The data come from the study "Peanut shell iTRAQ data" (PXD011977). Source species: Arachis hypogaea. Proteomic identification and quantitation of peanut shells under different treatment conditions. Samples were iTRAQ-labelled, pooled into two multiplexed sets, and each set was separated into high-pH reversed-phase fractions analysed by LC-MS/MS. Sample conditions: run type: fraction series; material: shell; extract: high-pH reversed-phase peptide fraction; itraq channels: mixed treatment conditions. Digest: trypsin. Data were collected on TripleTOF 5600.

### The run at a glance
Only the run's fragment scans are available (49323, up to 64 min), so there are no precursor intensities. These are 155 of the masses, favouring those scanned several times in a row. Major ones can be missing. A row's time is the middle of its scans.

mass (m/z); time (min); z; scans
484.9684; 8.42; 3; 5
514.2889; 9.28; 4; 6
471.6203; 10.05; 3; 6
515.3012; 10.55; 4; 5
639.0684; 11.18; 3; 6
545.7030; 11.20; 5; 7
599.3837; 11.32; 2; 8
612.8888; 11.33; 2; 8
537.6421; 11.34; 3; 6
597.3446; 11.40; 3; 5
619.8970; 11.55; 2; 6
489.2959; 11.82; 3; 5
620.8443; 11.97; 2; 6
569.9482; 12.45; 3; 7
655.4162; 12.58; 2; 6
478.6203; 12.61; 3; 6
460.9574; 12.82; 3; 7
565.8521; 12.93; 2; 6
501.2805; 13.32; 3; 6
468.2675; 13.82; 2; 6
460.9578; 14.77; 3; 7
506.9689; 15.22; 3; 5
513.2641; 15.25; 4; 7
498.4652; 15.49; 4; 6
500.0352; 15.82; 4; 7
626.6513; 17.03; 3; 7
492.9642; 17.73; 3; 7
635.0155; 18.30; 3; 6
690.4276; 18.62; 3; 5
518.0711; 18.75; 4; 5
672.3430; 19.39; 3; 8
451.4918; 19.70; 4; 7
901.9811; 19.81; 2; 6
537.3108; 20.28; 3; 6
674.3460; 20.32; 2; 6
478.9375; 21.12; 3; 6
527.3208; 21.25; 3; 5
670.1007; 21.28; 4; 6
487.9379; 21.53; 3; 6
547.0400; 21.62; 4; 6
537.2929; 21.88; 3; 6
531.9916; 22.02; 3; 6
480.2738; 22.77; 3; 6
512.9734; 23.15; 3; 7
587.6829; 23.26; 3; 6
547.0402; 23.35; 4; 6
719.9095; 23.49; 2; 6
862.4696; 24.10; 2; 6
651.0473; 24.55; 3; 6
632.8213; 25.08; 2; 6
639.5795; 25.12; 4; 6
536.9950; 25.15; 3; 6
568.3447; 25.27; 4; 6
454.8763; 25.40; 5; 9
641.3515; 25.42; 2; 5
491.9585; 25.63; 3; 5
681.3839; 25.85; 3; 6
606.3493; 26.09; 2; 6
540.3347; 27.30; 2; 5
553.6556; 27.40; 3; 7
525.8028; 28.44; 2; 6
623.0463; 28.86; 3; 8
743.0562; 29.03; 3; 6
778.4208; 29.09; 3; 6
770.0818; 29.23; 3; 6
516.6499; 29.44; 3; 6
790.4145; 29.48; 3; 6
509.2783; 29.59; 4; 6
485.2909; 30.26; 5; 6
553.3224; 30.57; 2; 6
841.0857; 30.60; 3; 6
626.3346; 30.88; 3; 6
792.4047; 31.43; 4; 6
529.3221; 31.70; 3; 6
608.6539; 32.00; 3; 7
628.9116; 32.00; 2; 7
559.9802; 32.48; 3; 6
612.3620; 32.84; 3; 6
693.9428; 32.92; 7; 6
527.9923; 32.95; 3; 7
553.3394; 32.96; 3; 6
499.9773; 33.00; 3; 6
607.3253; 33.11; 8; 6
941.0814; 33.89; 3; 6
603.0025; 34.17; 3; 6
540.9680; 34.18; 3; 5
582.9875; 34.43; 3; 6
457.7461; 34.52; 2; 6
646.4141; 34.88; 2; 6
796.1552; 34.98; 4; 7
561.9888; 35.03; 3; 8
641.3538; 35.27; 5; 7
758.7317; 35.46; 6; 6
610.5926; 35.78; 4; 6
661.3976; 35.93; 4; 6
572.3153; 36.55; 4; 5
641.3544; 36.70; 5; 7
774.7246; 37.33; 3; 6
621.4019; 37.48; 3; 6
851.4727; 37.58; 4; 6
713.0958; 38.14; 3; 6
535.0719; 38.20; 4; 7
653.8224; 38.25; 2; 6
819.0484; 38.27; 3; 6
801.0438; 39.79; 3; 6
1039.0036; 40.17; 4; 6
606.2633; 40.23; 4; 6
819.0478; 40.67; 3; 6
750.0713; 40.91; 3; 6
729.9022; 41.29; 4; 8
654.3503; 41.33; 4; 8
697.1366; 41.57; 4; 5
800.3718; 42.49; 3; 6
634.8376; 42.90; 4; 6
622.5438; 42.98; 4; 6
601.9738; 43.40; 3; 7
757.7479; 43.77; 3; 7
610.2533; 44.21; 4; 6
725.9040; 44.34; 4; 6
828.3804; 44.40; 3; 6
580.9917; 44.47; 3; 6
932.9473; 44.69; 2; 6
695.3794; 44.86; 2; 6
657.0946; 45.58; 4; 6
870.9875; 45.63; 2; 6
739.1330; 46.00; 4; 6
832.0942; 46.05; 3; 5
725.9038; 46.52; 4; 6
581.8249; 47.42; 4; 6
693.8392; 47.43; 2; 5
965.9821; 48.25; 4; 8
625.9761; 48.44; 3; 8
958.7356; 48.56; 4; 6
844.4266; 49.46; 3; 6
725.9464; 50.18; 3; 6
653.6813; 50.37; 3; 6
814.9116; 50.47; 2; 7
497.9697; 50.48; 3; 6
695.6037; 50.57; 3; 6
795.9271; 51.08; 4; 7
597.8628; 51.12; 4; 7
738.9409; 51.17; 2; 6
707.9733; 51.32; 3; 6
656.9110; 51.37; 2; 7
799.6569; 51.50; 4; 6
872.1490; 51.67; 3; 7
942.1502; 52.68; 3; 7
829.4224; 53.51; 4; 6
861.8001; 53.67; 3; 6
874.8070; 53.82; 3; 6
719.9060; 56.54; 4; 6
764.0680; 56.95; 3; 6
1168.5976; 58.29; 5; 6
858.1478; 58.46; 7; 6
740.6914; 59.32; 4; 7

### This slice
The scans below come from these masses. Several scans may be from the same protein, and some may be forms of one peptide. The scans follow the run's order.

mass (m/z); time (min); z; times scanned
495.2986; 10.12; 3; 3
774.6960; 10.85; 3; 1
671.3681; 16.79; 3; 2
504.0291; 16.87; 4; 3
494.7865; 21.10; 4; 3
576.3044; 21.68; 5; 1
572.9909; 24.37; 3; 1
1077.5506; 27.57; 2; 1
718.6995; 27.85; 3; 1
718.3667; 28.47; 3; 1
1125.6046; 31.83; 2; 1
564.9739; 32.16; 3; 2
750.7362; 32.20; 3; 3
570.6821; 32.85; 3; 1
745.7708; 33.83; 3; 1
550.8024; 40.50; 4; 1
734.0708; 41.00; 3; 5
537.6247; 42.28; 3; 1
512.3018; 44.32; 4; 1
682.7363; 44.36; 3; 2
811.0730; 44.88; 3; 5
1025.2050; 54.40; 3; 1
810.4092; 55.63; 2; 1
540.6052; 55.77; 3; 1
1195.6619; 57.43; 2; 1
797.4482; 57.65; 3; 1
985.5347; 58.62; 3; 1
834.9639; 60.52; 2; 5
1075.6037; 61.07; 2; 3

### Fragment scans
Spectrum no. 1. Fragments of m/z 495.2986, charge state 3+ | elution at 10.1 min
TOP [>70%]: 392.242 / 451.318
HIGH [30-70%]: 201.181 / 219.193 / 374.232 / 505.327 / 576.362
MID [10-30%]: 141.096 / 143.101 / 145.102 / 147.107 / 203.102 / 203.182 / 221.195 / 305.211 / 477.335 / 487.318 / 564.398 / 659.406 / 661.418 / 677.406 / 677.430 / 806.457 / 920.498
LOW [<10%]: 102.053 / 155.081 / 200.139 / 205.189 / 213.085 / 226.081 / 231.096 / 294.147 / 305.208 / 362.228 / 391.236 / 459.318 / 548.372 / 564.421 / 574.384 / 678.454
Ranking:
1. (+304.21)-SLATENLK(+304.21): secure, 99%
Source protein: Serine protease (Ahy_B09g099666, A0A444XVD8)
Assignments: 102.053 -> immonium E | 203.102 -> int TE-CO | 213.085 -> int TE-H2O | 231.096 -> int TE | 305.211 -> intact tag | 392.242 -> b1 | 451.318 -> y1 | 477.335 -> a2 | 487.318 -> b2-H2O | 505.327 -> b2 | 548.372 -> a3 | 564.398 -> y2 | 576.362 -> b3 | 659.406 -> b4-H2O | 661.418 -> y3-NH3 | 677.406 -> b4 | 678.454 -> y3 | 806.457 -> b5 | 920.498 -> b6

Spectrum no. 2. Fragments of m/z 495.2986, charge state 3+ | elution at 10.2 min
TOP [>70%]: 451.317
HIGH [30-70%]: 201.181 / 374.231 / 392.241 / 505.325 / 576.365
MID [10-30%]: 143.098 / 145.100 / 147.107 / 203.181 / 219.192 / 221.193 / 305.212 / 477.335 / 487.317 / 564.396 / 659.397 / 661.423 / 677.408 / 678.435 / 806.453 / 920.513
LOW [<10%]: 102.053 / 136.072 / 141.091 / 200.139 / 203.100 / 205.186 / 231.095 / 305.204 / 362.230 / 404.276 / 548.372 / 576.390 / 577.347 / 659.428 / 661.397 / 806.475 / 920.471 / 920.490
Same precursor as scan 1 and at about the same time. Shared peaks include scan 1's b1, b2, b3, b4, b5, b6, y1 and y2.
Ranking:
1. (+304.21)-SLATENLK(+304.21): secure, 99%
Source protein: Serine protease (Ahy_B09g099666, A0A444XVD8)
Assignments: 102.053 -> immonium E | 203.100 -> int TE-CO | 231.095 -> int TE | 305.212 -> intact tag | 392.241 -> b1 | 451.317 -> y1 | 477.335 -> a2 | 487.317 -> b2-H2O | 505.325 -> b2 | 548.372 -> a3 | 564.396 -> y2 | 576.365 -> b3 | 659.397 -> b4-H2O | 661.423 -> y3-NH3 | 677.408 -> b4 | 678.435 -> y3 | 806.453 -> b5 | 920.490 -> b6

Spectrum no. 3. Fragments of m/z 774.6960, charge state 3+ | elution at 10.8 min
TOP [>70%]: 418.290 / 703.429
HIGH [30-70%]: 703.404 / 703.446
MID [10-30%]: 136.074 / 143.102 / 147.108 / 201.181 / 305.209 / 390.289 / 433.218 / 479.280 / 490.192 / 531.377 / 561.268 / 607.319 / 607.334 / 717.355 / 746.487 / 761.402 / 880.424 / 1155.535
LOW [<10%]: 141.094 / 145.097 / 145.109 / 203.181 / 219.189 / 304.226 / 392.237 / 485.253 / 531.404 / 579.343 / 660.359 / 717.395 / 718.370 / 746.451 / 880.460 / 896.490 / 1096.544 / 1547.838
Ranking:
1. (+304.21)-SSQPGYGDAGSMYGVQGSGGR: probable, 90%
Source protein: RRM domain-containing protein (Ahy_A05g021808, A0A445CYI9)
Assignments: 136.074 -> immonium Y | 305.209 -> intact tag | 433.218 -> y5 | 479.280 -> b2 | 490.192 -> int PGYGD | 561.268 -> y6 | 579.343 -> a3 | 607.334 -> b3 | 717.355 -> y8 | 761.402 -> b5 | 880.424 -> y9 | 1155.535 -> y12

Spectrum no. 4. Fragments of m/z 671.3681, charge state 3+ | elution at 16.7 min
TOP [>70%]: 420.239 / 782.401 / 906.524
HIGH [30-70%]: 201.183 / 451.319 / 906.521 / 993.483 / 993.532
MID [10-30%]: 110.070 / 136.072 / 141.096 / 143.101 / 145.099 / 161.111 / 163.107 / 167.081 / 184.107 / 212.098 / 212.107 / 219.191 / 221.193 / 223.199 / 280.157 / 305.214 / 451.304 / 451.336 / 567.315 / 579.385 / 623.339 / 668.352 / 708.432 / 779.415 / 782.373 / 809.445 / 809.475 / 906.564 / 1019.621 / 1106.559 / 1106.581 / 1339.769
Ranking:
1. (+304.21)-DFTNPNLPTEQK(+304.21): secure, 99%
Source protein: RRM domain-containing protein (Ahy_A05g021808, A0A445CYI9)
Assignments: 305.214 -> intact tag | 420.239 -> b1 | 451.319 -> y1 | 567.315 -> b2 | 579.385 -> y2 | 668.352 -> b3 | 708.432 -> y3 | 782.401 -> b4 | 809.475 -> y4 | 906.521 -> y5 | 993.483 -> b6 | 1019.621 -> y6 | 1106.581 -> b7

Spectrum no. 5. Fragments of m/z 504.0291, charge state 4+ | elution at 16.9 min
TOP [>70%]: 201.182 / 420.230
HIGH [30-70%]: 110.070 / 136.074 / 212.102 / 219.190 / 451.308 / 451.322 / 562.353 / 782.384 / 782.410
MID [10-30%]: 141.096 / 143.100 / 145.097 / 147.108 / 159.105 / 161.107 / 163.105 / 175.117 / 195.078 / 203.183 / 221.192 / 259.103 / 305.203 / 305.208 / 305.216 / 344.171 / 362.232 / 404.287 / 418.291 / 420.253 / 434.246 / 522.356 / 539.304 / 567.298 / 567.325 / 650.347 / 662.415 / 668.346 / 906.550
Ranking:
1. (+304.21)-DFTNPNLPTEQK(+304.21) with an M+1 precursor: favoured, 70%
2. something else: outside chance, 30%
Source protein: RRM domain-containing protein (Ahy_A05g021808, A0A445CYI9), if the peptide is right
Assignments: 451.322 -> y1 | 539.304 -> a2 | 562.353 -> y2-NH3 | 567.298 -> b2 | 567.325 -> y7 2+ | 650.347 -> b3-H2O | 668.346 -> b3 | 782.410 -> b4

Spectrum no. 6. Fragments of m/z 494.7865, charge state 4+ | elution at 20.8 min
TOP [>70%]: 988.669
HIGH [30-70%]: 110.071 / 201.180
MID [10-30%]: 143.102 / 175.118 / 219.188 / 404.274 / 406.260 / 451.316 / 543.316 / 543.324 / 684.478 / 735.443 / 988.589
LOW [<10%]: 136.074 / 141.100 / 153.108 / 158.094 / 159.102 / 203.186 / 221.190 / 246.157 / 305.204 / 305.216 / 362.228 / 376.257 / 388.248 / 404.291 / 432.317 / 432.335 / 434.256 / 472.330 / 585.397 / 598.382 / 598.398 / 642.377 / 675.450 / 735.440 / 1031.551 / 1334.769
Ranking:
1. (+304.21)-THVFAGNPLHFK(+304.21): secure, 99%
Source protein: NAD(+) diphosphatase (Ahy_B10g100660, A0A444WXE9)
Assignments: 110.071 -> immonium H | 406.260 -> b1 | 451.316 -> y1 | 543.316 -> b2 | 598.382 -> y2 | 642.377 -> b3 | 735.443 -> y3 | 1031.551 -> b7

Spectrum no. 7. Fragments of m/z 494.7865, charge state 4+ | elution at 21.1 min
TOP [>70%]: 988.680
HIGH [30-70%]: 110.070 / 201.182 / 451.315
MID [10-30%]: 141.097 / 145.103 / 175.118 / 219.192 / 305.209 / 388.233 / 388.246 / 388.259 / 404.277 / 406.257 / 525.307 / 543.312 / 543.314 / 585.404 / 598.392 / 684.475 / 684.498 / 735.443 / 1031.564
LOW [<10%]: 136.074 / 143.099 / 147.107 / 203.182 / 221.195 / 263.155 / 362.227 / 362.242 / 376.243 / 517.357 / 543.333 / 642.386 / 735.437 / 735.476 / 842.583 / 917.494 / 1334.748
The same precursor as scan 6 and at about the same time. Recurring here: scan 6's b1, b2, b3, b7, y1, y2 and y3.
Ranking:
1. (+304.21)-THVFAGNPLHFK(+304.21): secure, 99%
Source protein: NAD(+) diphosphatase (Ahy_B10g100660, A0A444WXE9)
Assignments: 110.070 -> immonium H | 263.155 -> b2-H2O 2+ | 305.209 -> intact tag | 406.257 -> b1 | 451.315 -> y1 | 525.307 -> b2-H2O | 543.314 -> b2 | 598.392 -> y2 | 642.386 -> b3 | 735.443 -> y3 | 1031.564 -> b7 | 1334.748 -> y9

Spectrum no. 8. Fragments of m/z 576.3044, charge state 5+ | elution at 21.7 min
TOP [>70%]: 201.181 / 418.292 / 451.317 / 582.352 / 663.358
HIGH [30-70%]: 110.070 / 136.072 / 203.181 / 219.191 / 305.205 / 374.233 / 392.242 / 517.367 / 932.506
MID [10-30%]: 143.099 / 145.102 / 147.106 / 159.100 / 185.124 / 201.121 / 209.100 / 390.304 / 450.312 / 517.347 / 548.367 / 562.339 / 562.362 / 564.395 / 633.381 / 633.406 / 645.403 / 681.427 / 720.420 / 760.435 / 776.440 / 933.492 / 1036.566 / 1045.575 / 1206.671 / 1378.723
Ranking:
1. (+304.21)-SLGALAMVHAEN(+0.98)GDAVDEGQK(+304.21)R: uncertain, 60%
2. (+304.21)-SLGALAMVHAENGDAVDEGQK(+304.21)R with an M+1 precursor: outside chance, 5%
3. something else: outside chance, 35%
Either deamidation, or the instrument picked a heavier isotope.
Source protein: dihydropyrimidinase (Ahy_A07g031496, A0A445C471), if the peptide is right
Assignments (best match): 110.070 -> immonium H | 392.242 -> b1 | 562.339 -> b3 | 633.381 -> b4 | 1036.566 -> y6 | 1206.671 -> y8 | 1378.723 -> y10

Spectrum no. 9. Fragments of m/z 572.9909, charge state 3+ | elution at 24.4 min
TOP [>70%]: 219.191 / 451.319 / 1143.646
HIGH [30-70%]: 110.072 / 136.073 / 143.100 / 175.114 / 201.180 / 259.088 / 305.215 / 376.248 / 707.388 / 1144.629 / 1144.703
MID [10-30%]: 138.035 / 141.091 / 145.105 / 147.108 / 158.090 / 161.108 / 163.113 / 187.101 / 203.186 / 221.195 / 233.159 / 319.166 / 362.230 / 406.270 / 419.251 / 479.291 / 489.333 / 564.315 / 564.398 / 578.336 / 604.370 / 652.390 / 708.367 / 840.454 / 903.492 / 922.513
Ranking:
1. (+304.21)-SRSSASAPSMK(+304.21): uncertain, 40%
2. something else: uncertain, 60%
Source protein: Uncharacterized protein (Ahy_A06g027810, A0A445CPU4), if the peptide is right
Assignments: 305.215 -> intact tag | 419.251 -> y5 2+ | 451.319 -> y1

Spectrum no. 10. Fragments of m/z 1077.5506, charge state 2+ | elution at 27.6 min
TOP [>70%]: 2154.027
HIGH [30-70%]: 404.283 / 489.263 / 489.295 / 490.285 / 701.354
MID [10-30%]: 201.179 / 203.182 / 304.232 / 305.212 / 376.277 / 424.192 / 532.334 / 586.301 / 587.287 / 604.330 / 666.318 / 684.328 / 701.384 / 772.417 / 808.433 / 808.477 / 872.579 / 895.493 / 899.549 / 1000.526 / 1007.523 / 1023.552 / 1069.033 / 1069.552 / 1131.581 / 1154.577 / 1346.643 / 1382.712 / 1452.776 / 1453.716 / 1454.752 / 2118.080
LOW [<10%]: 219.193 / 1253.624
Ranking:
1. (+304.21)-VQFESQMVEAPN(+0.98)GGSLR: outside chance, 30%
2. something else: favoured, 70%
Source protein: Bet v I/Major latex protein domain-containing protein (Ahy_Scaffold6g108207, A0A444WPL4), if the peptide is right
Assignments: 305.212 -> intact tag | 404.283 -> b1 | 532.334 -> b2 | 586.301 -> y6-H2O | 587.287 -> y6-NH3 | 684.328 -> y7-NH3 | 701.354 -> y7 | 895.493 -> b5 | 1023.552 -> b6 | 1069.033 -> precursor-NH3 2+ | 1154.577 -> b7 | 1346.643 -> y13 | 1382.712 -> b9 | 1453.716 -> b10

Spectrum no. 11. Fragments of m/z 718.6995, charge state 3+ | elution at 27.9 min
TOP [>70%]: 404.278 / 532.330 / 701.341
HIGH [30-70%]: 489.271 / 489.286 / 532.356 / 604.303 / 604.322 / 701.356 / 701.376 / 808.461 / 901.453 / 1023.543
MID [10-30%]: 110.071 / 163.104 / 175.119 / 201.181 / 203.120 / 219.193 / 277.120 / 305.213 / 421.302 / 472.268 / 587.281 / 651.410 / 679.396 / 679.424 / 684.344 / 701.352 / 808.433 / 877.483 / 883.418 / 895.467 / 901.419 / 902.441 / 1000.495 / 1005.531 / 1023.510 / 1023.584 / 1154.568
Ranking:
1. (+304.21)-VQFESQMVEAPN(+0.98)GGSLR: secure, 98%
Source protein: Bet v I/Major latex protein domain-containing protein (Ahy_Scaffold6g108207, A0A444WPL4)
Assignments: 175.119 -> y1 | 305.213 -> intact tag | 404.278 -> b1 | 489.271 -> y5 | 532.330 -> b2 | 587.281 -> y6-NH3 | 604.303 -> y6 | 651.410 -> a3 | 679.396 -> b3 | 684.344 -> y7-NH3 | 701.356 -> y7 | 808.461 -> b4 | 877.483 -> b5-H2O | 883.418 -> y9-H2O | 895.467 -> b5 | 901.453 -> y9 | 1000.495 -> y10 | 1005.531 -> b6-H2O | 1023.543 -> b6 | 1154.568 -> b7

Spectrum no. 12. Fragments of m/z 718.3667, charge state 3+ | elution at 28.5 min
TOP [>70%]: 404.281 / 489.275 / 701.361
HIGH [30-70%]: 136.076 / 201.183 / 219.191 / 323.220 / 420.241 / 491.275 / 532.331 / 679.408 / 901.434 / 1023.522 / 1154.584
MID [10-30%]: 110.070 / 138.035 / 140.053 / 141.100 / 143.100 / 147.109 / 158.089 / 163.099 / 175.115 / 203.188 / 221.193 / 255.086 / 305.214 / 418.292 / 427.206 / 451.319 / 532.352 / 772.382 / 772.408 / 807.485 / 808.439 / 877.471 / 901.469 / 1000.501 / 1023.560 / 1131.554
Relative to scan 11, the neutral mass is about 1.00 Da lighter. The peaks in common include that scan's b1, b2, b3, b6, b7 and y5.
Ranking:
1. (+304.21)-VQFESQMVEAPNGGSLR: probable, 90%
Source protein: Bet v I/Major latex protein domain-containing protein (Ahy_Scaffold6g108207, A0A444WPL4)
Assignments: 158.089 -> y1-NH3 | 305.214 -> intact tag | 404.281 -> b1 | 489.275 -> y5 | 532.331 -> b2 | 679.408 -> b3 | 808.439 -> b4 | 877.471 -> b5-H2O | 1023.560 -> b6 | 1154.584 -> b7

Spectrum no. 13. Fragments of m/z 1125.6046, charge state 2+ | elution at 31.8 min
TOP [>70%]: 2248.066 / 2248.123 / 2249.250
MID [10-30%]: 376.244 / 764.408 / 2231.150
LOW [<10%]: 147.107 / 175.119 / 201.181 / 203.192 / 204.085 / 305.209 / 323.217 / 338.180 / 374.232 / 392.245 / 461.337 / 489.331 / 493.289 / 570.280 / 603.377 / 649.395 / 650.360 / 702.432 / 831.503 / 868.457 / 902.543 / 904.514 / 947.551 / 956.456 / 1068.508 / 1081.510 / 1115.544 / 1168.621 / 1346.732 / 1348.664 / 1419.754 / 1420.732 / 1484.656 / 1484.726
Ranking:
1. (+304.21)-ALNVEASEVESAGGVGTSLR: probable, 90%
Source protein: Short-chain dehydrogenase reductase 3b (Ahy_B06g080759, A0A444YIY0)
Assignments: 175.119 -> y1 | 305.209 -> intact tag | 376.244 -> b1 | 461.337 -> a2 | 489.331 -> b2 | 603.377 -> b3 | 702.432 -> b4 | 831.503 -> b5 | 1346.732 -> b10 | 1348.664 -> y14

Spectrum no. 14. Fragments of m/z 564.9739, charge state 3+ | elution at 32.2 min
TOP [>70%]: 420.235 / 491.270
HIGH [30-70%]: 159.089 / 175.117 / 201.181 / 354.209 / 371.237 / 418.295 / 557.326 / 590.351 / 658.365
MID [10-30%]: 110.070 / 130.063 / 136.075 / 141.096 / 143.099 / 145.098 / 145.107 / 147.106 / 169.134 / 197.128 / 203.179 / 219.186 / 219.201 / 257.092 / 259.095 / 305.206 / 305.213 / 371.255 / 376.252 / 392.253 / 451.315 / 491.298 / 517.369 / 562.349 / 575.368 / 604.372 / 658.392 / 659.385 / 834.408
Ranking:
1. (+304.21)-DAVEDSITWPVR with an M+1 precursor: secure, 99%
Source protein: Synaptotagmin (Ahy_A01g001268, A0A445EMS9)
Assignments: 159.089 -> immonium W | 169.134 -> int PV-CO | 175.117 -> y1 | 197.128 -> int PV | 354.209 -> y3-NH3 | 371.237 -> y3 | 420.235 -> b1 | 491.270 -> b2 | 557.326 -> y4 | 562.349 -> a3 | 590.351 -> b3 | 658.365 -> y5 | 834.408 -> b5

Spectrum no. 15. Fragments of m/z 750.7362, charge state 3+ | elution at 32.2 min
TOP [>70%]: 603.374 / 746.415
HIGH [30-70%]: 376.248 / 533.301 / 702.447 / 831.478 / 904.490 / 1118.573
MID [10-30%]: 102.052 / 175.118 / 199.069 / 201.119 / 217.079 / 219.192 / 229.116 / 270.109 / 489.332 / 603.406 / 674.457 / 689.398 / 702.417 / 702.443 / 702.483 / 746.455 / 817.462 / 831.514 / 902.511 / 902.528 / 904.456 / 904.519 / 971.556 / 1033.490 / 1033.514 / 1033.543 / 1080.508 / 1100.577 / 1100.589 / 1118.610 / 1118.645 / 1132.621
Same neutral mass as scan 13, at another charge and at about the same time. Recurring here: scan 13's b1, b2, b3, b4 and y1.
Ranking:
1. (+304.21)-ALNVEASEVESAGGVGTSLR: secure, 99%
Source protein: Short-chain dehydrogenase reductase 3b (Ahy_B06g080759, A0A444YIY0)
Assignments: 175.118 -> y1 | 229.116 -> int VE | 376.248 -> b1 | 489.332 -> b2 | 533.301 -> y5 | 603.374 -> b3 | 689.398 -> y7 | 702.447 -> b4 | 746.415 -> y8 | 817.462 -> y9 | 831.478 -> b5 | 902.528 -> b6 | 904.490 -> y10 | 971.556 -> b7-H2O | 1033.514 -> y11 | 1100.589 -> b8-H2O | 1118.610 -> b8

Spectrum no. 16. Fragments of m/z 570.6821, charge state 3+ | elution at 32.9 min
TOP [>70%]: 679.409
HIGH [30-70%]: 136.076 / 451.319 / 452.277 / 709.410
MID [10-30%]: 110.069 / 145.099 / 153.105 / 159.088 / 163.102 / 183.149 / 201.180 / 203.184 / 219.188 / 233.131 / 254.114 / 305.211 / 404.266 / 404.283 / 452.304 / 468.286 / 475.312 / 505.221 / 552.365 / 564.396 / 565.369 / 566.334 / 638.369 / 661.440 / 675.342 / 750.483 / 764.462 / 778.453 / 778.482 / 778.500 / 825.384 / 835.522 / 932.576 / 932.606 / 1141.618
Ranking:
1. (+304.21)-FLNVPSSPLK(+304.21): secure, 99%
Source protein: Saccharopine dehydrogenase NADP binding domain-containing protein (Ahy_A04g017594, A0A445DBJ9)
Assignments: 305.211 -> intact tag | 451.319 -> y1 | 452.277 -> b1 | 564.396 -> y2 | 565.369 -> b2 | 679.409 -> b3 | 750.483 -> a4 | 778.482 -> b4 | 835.522 -> y5 | 932.576 -> y6

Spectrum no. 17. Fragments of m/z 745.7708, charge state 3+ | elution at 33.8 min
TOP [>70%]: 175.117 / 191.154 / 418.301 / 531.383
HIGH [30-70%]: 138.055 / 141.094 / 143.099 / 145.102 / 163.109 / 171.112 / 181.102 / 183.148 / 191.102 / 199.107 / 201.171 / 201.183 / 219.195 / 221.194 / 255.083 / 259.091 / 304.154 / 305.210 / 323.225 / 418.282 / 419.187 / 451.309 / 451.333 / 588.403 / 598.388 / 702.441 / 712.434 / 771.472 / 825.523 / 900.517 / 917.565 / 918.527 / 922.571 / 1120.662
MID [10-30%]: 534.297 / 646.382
Ranking:
1. (+304.21)-ILGNSQPTPTPLNFK(+304.21): secure, 99%
Source protein: NAD(+) diphosphatase (Ahy_B10g100660, A0A444WXE9)
Assignments: 418.301 -> b1 | 531.383 -> b2 | 588.403 -> b3 | 598.388 -> y2 | 702.441 -> b4 | 712.434 -> y3 | 771.472 -> b5-H2O | 825.523 -> y4 | 900.517 -> b6-NH3 | 922.571 -> y5 | 1120.662 -> y7

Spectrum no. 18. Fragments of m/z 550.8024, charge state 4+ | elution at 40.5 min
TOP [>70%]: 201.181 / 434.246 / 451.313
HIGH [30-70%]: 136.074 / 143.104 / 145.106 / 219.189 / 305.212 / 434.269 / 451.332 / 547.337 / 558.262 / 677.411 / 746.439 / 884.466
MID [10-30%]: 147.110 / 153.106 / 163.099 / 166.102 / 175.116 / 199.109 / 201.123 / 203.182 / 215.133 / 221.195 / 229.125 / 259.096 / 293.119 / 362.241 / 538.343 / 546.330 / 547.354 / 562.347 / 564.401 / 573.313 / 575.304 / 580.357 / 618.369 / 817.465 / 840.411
Ranking:
1. (+304.21)-ELAQAYEVLSDPEK(+304.21): secure, 99%
Source protein: Uncharacterized protein (Ahy_A03g015758, A0A445E165)
Assignments: 136.074 -> immonium Y | 305.212 -> intact tag | 434.246 -> b1 | 451.313 -> y1 | 547.337 -> b2 | 562.347 -> y2-H2O | 580.357 -> y2 | 618.369 -> b3 | 677.411 -> y3 | 746.439 -> b4 | 817.465 -> b5

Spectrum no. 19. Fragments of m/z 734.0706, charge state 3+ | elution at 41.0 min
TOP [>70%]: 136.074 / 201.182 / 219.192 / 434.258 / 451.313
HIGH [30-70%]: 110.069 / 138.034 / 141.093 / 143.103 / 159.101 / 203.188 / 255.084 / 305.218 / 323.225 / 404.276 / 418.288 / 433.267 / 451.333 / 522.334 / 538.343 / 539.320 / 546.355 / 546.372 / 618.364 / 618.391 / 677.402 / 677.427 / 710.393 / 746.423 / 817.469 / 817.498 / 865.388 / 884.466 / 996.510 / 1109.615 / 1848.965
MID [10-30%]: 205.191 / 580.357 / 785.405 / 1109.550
The same neutral mass as scan 18, at another charge. Shared peaks include that scan's b3, b4, b5, y1, y2 and y3.
Ranking:
1. (+304.21)-ELAQAYEVLSDPEK(+304.21): secure, 99%
Source protein: Uncharacterized protein (Ahy_A03g015758, A0A445E165)
Assignments: 136.074 -> immonium Y | 434.258 -> b1 | 451.313 -> y1 | 580.357 -> y2 | 618.364 -> b3 | 677.402 -> y3 | 746.423 -> b4 | 817.469 -> b5 | 1109.550 -> b7

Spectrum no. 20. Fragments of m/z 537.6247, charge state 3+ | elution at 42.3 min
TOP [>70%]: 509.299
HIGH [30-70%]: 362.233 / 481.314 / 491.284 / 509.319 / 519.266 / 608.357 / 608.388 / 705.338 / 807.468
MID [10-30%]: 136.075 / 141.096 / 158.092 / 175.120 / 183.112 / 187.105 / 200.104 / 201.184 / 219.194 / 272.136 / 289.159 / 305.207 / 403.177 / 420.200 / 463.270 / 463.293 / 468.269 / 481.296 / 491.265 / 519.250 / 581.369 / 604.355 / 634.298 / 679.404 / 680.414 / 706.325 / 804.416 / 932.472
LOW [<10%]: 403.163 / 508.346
Ranking:
1. (+304.21)-GFVAQVADVMGGR: secure, 99%
Source protein: PPIase cyclophilin-type domain-containing protein (Ahy_B05g077764, A0A444Z5H2)
Assignments: 158.092 -> y1-NH3 | 175.120 -> y1 | 200.104 -> int AQ | 272.136 -> y3-NH3 | 289.159 -> y3 | 362.233 -> b1 | 403.163 -> int DVMG | 403.177 -> y4-NH3 | 420.200 -> y4 | 481.314 -> a2 | 491.284 -> b2-H2O | 509.299 -> b2 | 519.266 -> y5 | 634.298 -> y6 | 679.404 -> b4 | 705.338 -> y7 | 804.416 -> y8 | 807.468 -> b5 | 932.472 -> y9

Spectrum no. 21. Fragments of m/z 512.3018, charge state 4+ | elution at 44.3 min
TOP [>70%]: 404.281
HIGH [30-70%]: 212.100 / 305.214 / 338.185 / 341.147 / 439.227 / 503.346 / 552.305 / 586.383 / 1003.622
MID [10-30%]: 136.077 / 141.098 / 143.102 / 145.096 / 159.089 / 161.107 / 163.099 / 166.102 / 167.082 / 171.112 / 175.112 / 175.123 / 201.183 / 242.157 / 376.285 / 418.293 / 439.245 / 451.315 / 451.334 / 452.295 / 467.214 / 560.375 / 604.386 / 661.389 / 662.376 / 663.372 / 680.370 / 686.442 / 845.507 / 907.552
Ranking:
1. (+304.21)-VVTVPNEPLLQLTYR: secure, 99%
Source protein: ENTH domain-containing protein (Ahy_B03g061920, A0A444ZSD6)
Assignments: 136.077 -> immonium Y | 338.185 -> y2 | 376.285 -> a1 | 404.281 -> b1 | 439.227 -> y3 | 503.346 -> b2 | 552.305 -> y4 | 586.383 -> b3-H2O | 604.386 -> b3 | 663.372 -> y11-H2O 2+ | 680.370 -> y5

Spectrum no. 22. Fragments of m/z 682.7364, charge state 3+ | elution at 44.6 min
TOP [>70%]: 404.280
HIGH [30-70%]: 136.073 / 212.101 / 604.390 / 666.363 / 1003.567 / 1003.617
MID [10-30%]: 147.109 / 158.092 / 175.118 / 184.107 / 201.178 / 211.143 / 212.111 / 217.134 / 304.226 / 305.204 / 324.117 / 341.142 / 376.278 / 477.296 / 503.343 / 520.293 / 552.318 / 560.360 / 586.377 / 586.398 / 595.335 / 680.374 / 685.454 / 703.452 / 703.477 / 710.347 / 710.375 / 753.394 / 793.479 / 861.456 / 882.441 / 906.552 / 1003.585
The same neutral mass as scan 21, in a different charge state and at about the same time. Recurring here: that scan's b1, b2, b3, y4 and y5.
Ranking:
1. (+304.21)-VVTVPNEPLLQLTYR: secure, 99%
Source protein: ENTH domain-containing protein (Ahy_B03g061920, A0A444ZSD6)
Assignments: 136.073 -> immonium Y | 158.092 -> y1-NH3 | 175.118 -> y1 | 184.107 -> int PN-CO | 211.143 -> int PL | 212.101 -> int PN | 341.142 -> int PNE | 404.280 -> b1 | 503.343 -> b2 | 552.318 -> y4 | 586.377 -> b3-H2O | 604.390 -> b3 | 680.374 -> y5 | 685.454 -> b4-H2O | 703.477 -> b4 | 906.552 -> y7 | 1003.585 -> y8

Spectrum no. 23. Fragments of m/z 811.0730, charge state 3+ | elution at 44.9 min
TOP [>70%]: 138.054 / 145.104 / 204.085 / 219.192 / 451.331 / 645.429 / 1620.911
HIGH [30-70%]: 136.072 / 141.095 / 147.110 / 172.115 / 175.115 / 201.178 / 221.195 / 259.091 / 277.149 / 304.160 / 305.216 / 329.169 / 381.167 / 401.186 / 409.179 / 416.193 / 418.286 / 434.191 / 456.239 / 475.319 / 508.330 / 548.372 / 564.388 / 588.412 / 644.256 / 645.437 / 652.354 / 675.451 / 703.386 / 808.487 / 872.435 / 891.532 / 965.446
Ranking:
1. (+304.21)-MLLQTYNM(+15.99)LHAMSRN(+0.98)ER with an M+2 precursor: uncertain, 50%
2. something else: uncertain, 50%
Source protein: Protein NAP1 (Ahy_A04g020183, A0A445DHC9), if the peptide is right
Assignments: 304.160 -> y2 | 891.532 -> b5

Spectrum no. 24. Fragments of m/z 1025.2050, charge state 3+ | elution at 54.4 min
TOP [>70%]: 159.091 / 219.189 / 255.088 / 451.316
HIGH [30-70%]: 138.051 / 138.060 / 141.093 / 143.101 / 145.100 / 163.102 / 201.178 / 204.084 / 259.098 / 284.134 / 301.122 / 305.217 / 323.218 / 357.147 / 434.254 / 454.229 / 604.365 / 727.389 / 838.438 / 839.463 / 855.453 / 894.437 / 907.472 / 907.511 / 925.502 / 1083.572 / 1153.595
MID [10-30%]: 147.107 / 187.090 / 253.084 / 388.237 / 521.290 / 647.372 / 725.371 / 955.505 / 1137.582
Ranking:
1. (+304.21)-TN(+0.98)GFISPMWGGVVVWNPESC(+57.02)VK(+304.21): uncertain, 60%
2. something else: uncertain, 40%
Source protein: GPI transamidase component PIG-S (Ahy_Scaffold2g107614, A0A444WQG2), if the peptide is right
Assignments: 159.091 -> immonium W | 305.217 -> intact tag | 451.316 -> y1 | 521.290 -> b2 | 725.371 -> b4 | 839.463 -> y12 2+ | 907.472 -> b6-H2O | 925.502 -> b6 | 1137.582 -> y7 | 1153.595 -> b8

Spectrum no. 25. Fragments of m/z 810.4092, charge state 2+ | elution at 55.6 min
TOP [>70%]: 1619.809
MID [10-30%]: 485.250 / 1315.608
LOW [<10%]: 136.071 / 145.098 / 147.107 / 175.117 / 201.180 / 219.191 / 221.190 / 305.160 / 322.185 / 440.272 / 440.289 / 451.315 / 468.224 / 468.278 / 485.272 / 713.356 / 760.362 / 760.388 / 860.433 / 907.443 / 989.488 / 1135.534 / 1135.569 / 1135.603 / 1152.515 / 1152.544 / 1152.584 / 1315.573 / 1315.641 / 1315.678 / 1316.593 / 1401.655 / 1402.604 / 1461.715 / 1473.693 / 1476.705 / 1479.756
Ranking:
1. (+304.21)-YYEFLDYFR: secure, 99%
Source protein: Serine protease (Ahy_B09g099666, A0A444XVD8)
Assignments: 175.117 -> y1 | 305.160 -> y2-NH3 | 322.185 -> y2 | 440.289 -> a1 | 468.224 -> y3-NH3 | 468.278 -> b1 | 485.250 -> y3 | 713.356 -> y5 | 760.388 -> b3 | 860.433 -> y6 | 907.443 -> b4 | 989.488 -> y7 | 1135.569 -> b6 | 1152.544 -> y8 | 1619.809 -> precursor

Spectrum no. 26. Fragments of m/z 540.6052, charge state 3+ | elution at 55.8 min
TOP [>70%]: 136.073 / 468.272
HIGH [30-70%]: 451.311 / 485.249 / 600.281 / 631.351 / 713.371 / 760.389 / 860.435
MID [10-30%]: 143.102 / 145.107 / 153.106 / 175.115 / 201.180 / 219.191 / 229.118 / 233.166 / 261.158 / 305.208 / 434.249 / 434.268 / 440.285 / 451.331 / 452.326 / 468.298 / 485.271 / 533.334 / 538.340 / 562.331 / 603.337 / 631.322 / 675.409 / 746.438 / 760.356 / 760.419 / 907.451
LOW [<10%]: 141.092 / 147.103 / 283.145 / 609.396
The same neutral mass as scan 25, at another charge and at about the same time. The peaks in common include scan 25's b1, b3, b4, y3, y5 and y6.
Ranking:
1. (+304.21)-YYEFLDYFR: secure, 99%
Source protein: Serine protease (Ahy_B09g099666, A0A444XVD8)
Assignments: 136.073 -> immonium Y | 229.118 -> int LD | 440.285 -> a1 | 468.272 -> b1 | 485.249 -> y3 | 600.281 -> y4 | 603.337 -> a2 | 631.351 -> b2 | 713.371 -> y5 | 760.389 -> b3 | 860.435 -> y6 | 907.451 -> b4

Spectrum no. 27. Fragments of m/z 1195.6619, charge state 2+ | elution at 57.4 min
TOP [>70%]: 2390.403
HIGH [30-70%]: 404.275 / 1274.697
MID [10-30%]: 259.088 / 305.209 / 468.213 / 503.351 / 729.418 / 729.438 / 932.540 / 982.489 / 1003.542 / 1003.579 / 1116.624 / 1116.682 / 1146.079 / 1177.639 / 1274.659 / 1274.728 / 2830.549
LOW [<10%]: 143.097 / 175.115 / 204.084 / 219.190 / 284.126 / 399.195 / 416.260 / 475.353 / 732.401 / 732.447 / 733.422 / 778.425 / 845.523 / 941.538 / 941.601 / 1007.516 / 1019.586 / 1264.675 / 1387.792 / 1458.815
Ranking:
1. (+304.21)-VVGGDISAIPGLYDAIEGAIR: probable, 90%
Source protein: Synaptotagmin (Ahy_A01g001268, A0A445EMS9)
Assignments: 404.275 -> b1 | 416.260 -> y4 | 475.353 -> a2 | 503.351 -> b2 | 729.418 -> y7 | 932.540 -> b7 | 1003.579 -> b8 | 1007.516 -> y9 | 1177.639 -> y11 | 1274.659 -> y12 | 1458.815 -> y14

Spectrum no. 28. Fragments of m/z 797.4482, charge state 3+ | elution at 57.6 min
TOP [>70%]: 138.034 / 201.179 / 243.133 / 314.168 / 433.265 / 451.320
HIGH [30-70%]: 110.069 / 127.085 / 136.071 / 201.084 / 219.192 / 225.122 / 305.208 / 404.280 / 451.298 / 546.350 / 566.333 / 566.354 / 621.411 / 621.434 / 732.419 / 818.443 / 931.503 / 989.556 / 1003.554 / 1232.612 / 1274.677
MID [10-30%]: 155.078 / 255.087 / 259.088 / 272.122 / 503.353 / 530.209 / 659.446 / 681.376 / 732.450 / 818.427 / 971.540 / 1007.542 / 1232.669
Same neutral mass as scan 27, at another charge and at about the same time. The peaks in common include that scan's b1, b2 and y12.
Ranking:
1. (+304.21)-VVGGDISAIPGLYDAIEGAIR: probable, 90%
Source protein: Synaptotagmin (Ahy_A01g001268, A0A445EMS9)
Assignments: 404.280 -> b1 | 503.353 -> b2 | 732.419 -> b5 | 1003.554 -> b8 | 1274.677 -> y12

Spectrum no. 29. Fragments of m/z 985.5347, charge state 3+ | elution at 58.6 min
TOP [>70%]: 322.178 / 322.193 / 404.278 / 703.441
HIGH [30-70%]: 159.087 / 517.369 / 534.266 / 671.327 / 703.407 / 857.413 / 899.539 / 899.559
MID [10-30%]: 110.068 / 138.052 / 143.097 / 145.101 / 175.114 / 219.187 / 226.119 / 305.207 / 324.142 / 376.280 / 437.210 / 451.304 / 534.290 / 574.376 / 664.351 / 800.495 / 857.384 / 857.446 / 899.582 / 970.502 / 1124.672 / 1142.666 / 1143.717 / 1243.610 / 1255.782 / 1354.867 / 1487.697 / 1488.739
Ranking:
1. (+304.21)-VIGEPVVSGLVLDESWLWHPDFR: secure, 99%
Source protein: a variant or close relative of dihydropyrimidinase (Ahy_A07g031496, A0A445C471)
Assignments: 322.193 -> y2 | 376.280 -> a1 | 404.278 -> b1 | 437.210 -> y3 | 517.369 -> b2 | 534.266 -> y4 | 534.290 -> int LWHP | 574.376 -> b3 | 671.327 -> y5 | 703.441 -> b4 | 800.495 -> b5 | 857.413 -> y6 | 899.559 -> b6 | 970.502 -> y7 | 1124.672 -> b9-H2O | 1142.666 -> b9 | 1243.610 -> y9 | 1255.782 -> b10 | 1487.697 -> y11

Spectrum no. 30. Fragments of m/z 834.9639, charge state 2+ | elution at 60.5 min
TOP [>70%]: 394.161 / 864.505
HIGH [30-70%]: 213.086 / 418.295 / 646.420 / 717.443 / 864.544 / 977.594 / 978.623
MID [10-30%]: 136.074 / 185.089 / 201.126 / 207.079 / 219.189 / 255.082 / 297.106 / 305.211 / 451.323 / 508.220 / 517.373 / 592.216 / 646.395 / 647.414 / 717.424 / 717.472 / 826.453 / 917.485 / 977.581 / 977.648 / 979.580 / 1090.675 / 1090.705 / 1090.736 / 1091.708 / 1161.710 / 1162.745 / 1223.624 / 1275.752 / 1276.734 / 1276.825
Ranking:
1. (+304.21)-LVEAFLLANPDY: secure, 99%
Source protein: Bet v I/Major latex protein domain-containing protein (Ahy_Scaffold6g108207, A0A444WPL4)
Assignments: 136.074 -> immonium Y | 213.086 -> int PD | 297.106 -> y2 | 305.211 -> intact tag | 394.161 -> y3 | 418.295 -> b1 | 646.395 -> b3 | 717.443 -> b4 | 826.453 -> precursor-NH3 2+ | 864.505 -> b5 | 977.594 -> b6 | 1090.675 -> b7 | 1161.710 -> b8 | 1275.752 -> b9

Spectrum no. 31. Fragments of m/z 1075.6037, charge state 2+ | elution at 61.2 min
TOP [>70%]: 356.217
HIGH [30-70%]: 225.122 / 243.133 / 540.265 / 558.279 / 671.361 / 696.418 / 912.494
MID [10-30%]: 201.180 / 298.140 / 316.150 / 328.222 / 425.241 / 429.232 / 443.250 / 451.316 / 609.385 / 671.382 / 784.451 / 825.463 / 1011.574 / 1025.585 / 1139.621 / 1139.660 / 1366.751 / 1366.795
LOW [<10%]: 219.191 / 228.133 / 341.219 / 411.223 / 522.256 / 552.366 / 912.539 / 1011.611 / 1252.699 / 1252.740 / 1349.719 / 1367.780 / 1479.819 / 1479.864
Ranking:
1. (+42.01)-SLLSDLINLNLSESGTK(+304.21): secure, 99%
Source protein: Glutamine synthetase (Ahy_A05g022752, A0A445D1F4)
Assignments: 225.122 -> b2-H2O | 228.133 -> int IN | 243.133 -> b2 | 298.140 -> int LSD-H2O | 316.150 -> int LSD | 328.222 -> a3 | 341.219 -> int LIN | 356.217 -> b3 | 425.241 -> b4-H2O | 429.232 -> int LLSD | 443.250 -> b4 | 451.316 -> y1 | 540.265 -> b5-H2O | 552.366 -> y2 | 558.279 -> b5 | 609.385 -> y3 | 671.361 -> b6 | 696.418 -> y4 | 784.451 -> b7 | 825.463 -> y5 | 912.494 -> y6 | 1011.574 -> b9 | 1025.585 -> y7 | 1139.621 -> y8 | 1252.699 -> y9 | 1349.719 -> y10-NH3 | 1366.751 -> y10 | 1479.819 -> y11

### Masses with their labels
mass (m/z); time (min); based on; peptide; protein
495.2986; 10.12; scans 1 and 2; (+304.21)-SLATENLK(+304.21); Serine protease (A0A444XVD8)
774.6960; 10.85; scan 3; (+304.21)-SSQPGYGDAGSMYGVQGSGGR; RRM domain-containing protein (A0A445CYI9)
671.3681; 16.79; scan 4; (+304.21)-DFTNPNLPTEQK(+304.21); RRM domain-containing protein (A0A445CYI9)
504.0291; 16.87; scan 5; (+304.21)-DFTNPNLPTEQK(+304.21) with an M+1 precursor (uncertain); RRM domain-containing protein (A0A445CYI9), if the peptide is right
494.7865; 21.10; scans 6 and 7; (+304.21)-THVFAGNPLHFK(+304.21); NAD(+) diphosphatase (A0A444WXE9)
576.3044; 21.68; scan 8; (+304.21)-SLGALAMVHAEN(+0.98)GDAVDEGQK(+304.21)R (uncertain); dihydropyrimidinase (A0A445C471), if the peptide is right
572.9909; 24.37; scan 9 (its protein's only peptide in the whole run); (+304.21)-SRSSASAPSMK(+304.21) (only a guess); Uncharacterized protein (A0A445CPU4), if the peptide is right (rests on one peptide)
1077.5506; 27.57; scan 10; (+304.21)-VQFESQMVEAPN(+0.98)GGSLR (only a guess); Bet v I/Major latex protein domain-containing protein (A0A444WPL4), if the peptide is right
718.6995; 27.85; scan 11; (+304.21)-VQFESQMVEAPN(+0.98)GGSLR; Bet v I/Major latex protein domain-containing protein (A0A444WPL4)
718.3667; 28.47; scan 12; (+304.21)-VQFESQMVEAPNGGSLR; Bet v I/Major latex protein domain-containing protein (A0A444WPL4)
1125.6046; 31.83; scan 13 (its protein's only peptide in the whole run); (+304.21)-ALNVEASEVESAGGVGTSLR; Short-chain dehydrogenase reductase 3b (A0A444YIY0) (rests on one peptide)
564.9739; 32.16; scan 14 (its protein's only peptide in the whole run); (+304.21)-DAVEDSITWPVR with an M+1 precursor; Synaptotagmin (A0A445EMS9) (rests on one peptide)
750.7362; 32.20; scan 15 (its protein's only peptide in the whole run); (+304.21)-ALNVEASEVESAGGVGTSLR; Short-chain dehydrogenase reductase 3b (A0A444YIY0) (rests on one peptide)
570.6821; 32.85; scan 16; (+304.21)-FLNVPSSPLK(+304.21); Saccharopine dehydrogenase NADP binding domain-containing protein (A0A445DBJ9)
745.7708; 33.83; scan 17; (+304.21)-ILGNSQPTPTPLNFK(+304.21); NAD(+) diphosphatase (A0A444WXE9)
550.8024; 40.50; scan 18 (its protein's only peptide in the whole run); (+304.21)-ELAQAYEVLSDPEK(+304.21); Uncharacterized protein (A0A445E165) (rests on one peptide)
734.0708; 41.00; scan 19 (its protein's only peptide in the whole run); (+304.21)-ELAQAYEVLSDPEK(+304.21); Uncharacterized protein (A0A445E165) (rests on one peptide)
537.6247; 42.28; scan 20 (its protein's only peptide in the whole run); (+304.21)-GFVAQVADVMGGR; PPIase cyclophilin-type domain-containing protein (A0A444Z5H2) (rests on one peptide)
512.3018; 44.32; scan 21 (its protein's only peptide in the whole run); (+304.21)-VVTVPNEPLLQLTYR; ENTH domain-containing protein (A0A444ZSD6) (rests on one peptide)
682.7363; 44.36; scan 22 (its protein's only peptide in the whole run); (+304.21)-VVTVPNEPLLQLTYR; ENTH domain-containing protein (A0A444ZSD6) (rests on one peptide)
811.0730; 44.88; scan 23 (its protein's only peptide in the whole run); (+304.21)-MLLQTYNM(+15.99)LHAMSRN(+0.98)ER with an M+2 precursor (uncertain); Protein NAP1 (A0A445DHC9), if the peptide is right (rests on one peptide)
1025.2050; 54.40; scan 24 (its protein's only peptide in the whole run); (+304.21)-TN(+0.98)GFISPMWGGVVVWNPESC(+57.02)VK(+304.21) (uncertain); GPI transamidase component PIG-S (A0A444WQG2), if the peptide is right (rests on one peptide)
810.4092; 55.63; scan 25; (+304.21)-YYEFLDYFR; Serine protease (A0A444XVD8)
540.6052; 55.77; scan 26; (+304.21)-YYEFLDYFR; Serine protease (A0A444XVD8)
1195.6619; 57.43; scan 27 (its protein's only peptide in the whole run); (+304.21)-VVGGDISAIPGLYDAIEGAIR; Synaptotagmin (A0A445EMS9) (rests on one peptide)
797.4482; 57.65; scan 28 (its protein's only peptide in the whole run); (+304.21)-VVGGDISAIPGLYDAIEGAIR; Synaptotagmin (A0A445EMS9) (rests on one peptide)
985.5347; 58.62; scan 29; (+304.21)-VIGEPVVSGLVLDESWLWHPDFR; a variant or close relative of dihydropyrimidinase (A0A445C471)
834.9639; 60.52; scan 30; (+304.21)-LVEAFLLANPDY; Bet v I/Major latex protein domain-containing protein (A0A444WPL4)
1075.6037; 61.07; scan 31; (+42.01)-SLLSDLINLNLSESGTK(+304.21); Glutamine synthetase (A0A445D1F4)

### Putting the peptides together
- Scans 1, 2, 25 and 26: 2 peptides of Serine protease (Ahy_B09g099666, A0A444XVD8). These scans cover residues 72-80 and 131-138 of its 531 residues.
- Scans 3 and 4: 2 peptides of RRM domain-containing protein (Ahy_A05g021808, A0A445CYI9). These scans cover residues 234-245 and 248-268 of its 488 residues. Scan 5 may belong here too.
- Scans 6, 7 and 17: 2 peptides of NAD(+) diphosphatase (Ahy_B10g100660, A0A444WXE9). These scans cover residues 58-69 and 90-104 of its 451 residues.
- Scans 11, 12 and 30: 2 peptides of Bet v I/Major latex protein domain-containing protein (Ahy_Scaffold6g108207, A0A444WPL4). These scans cover residues 98-114 and 146-157 of its 157 residues. Scan 10 may belong here too.
- Scans 14, 27 and 28: 2 peptides of Synaptotagmin (Ahy_A01g001268, A0A445EMS9). These scans cover residues 218-250 of its 573 residues.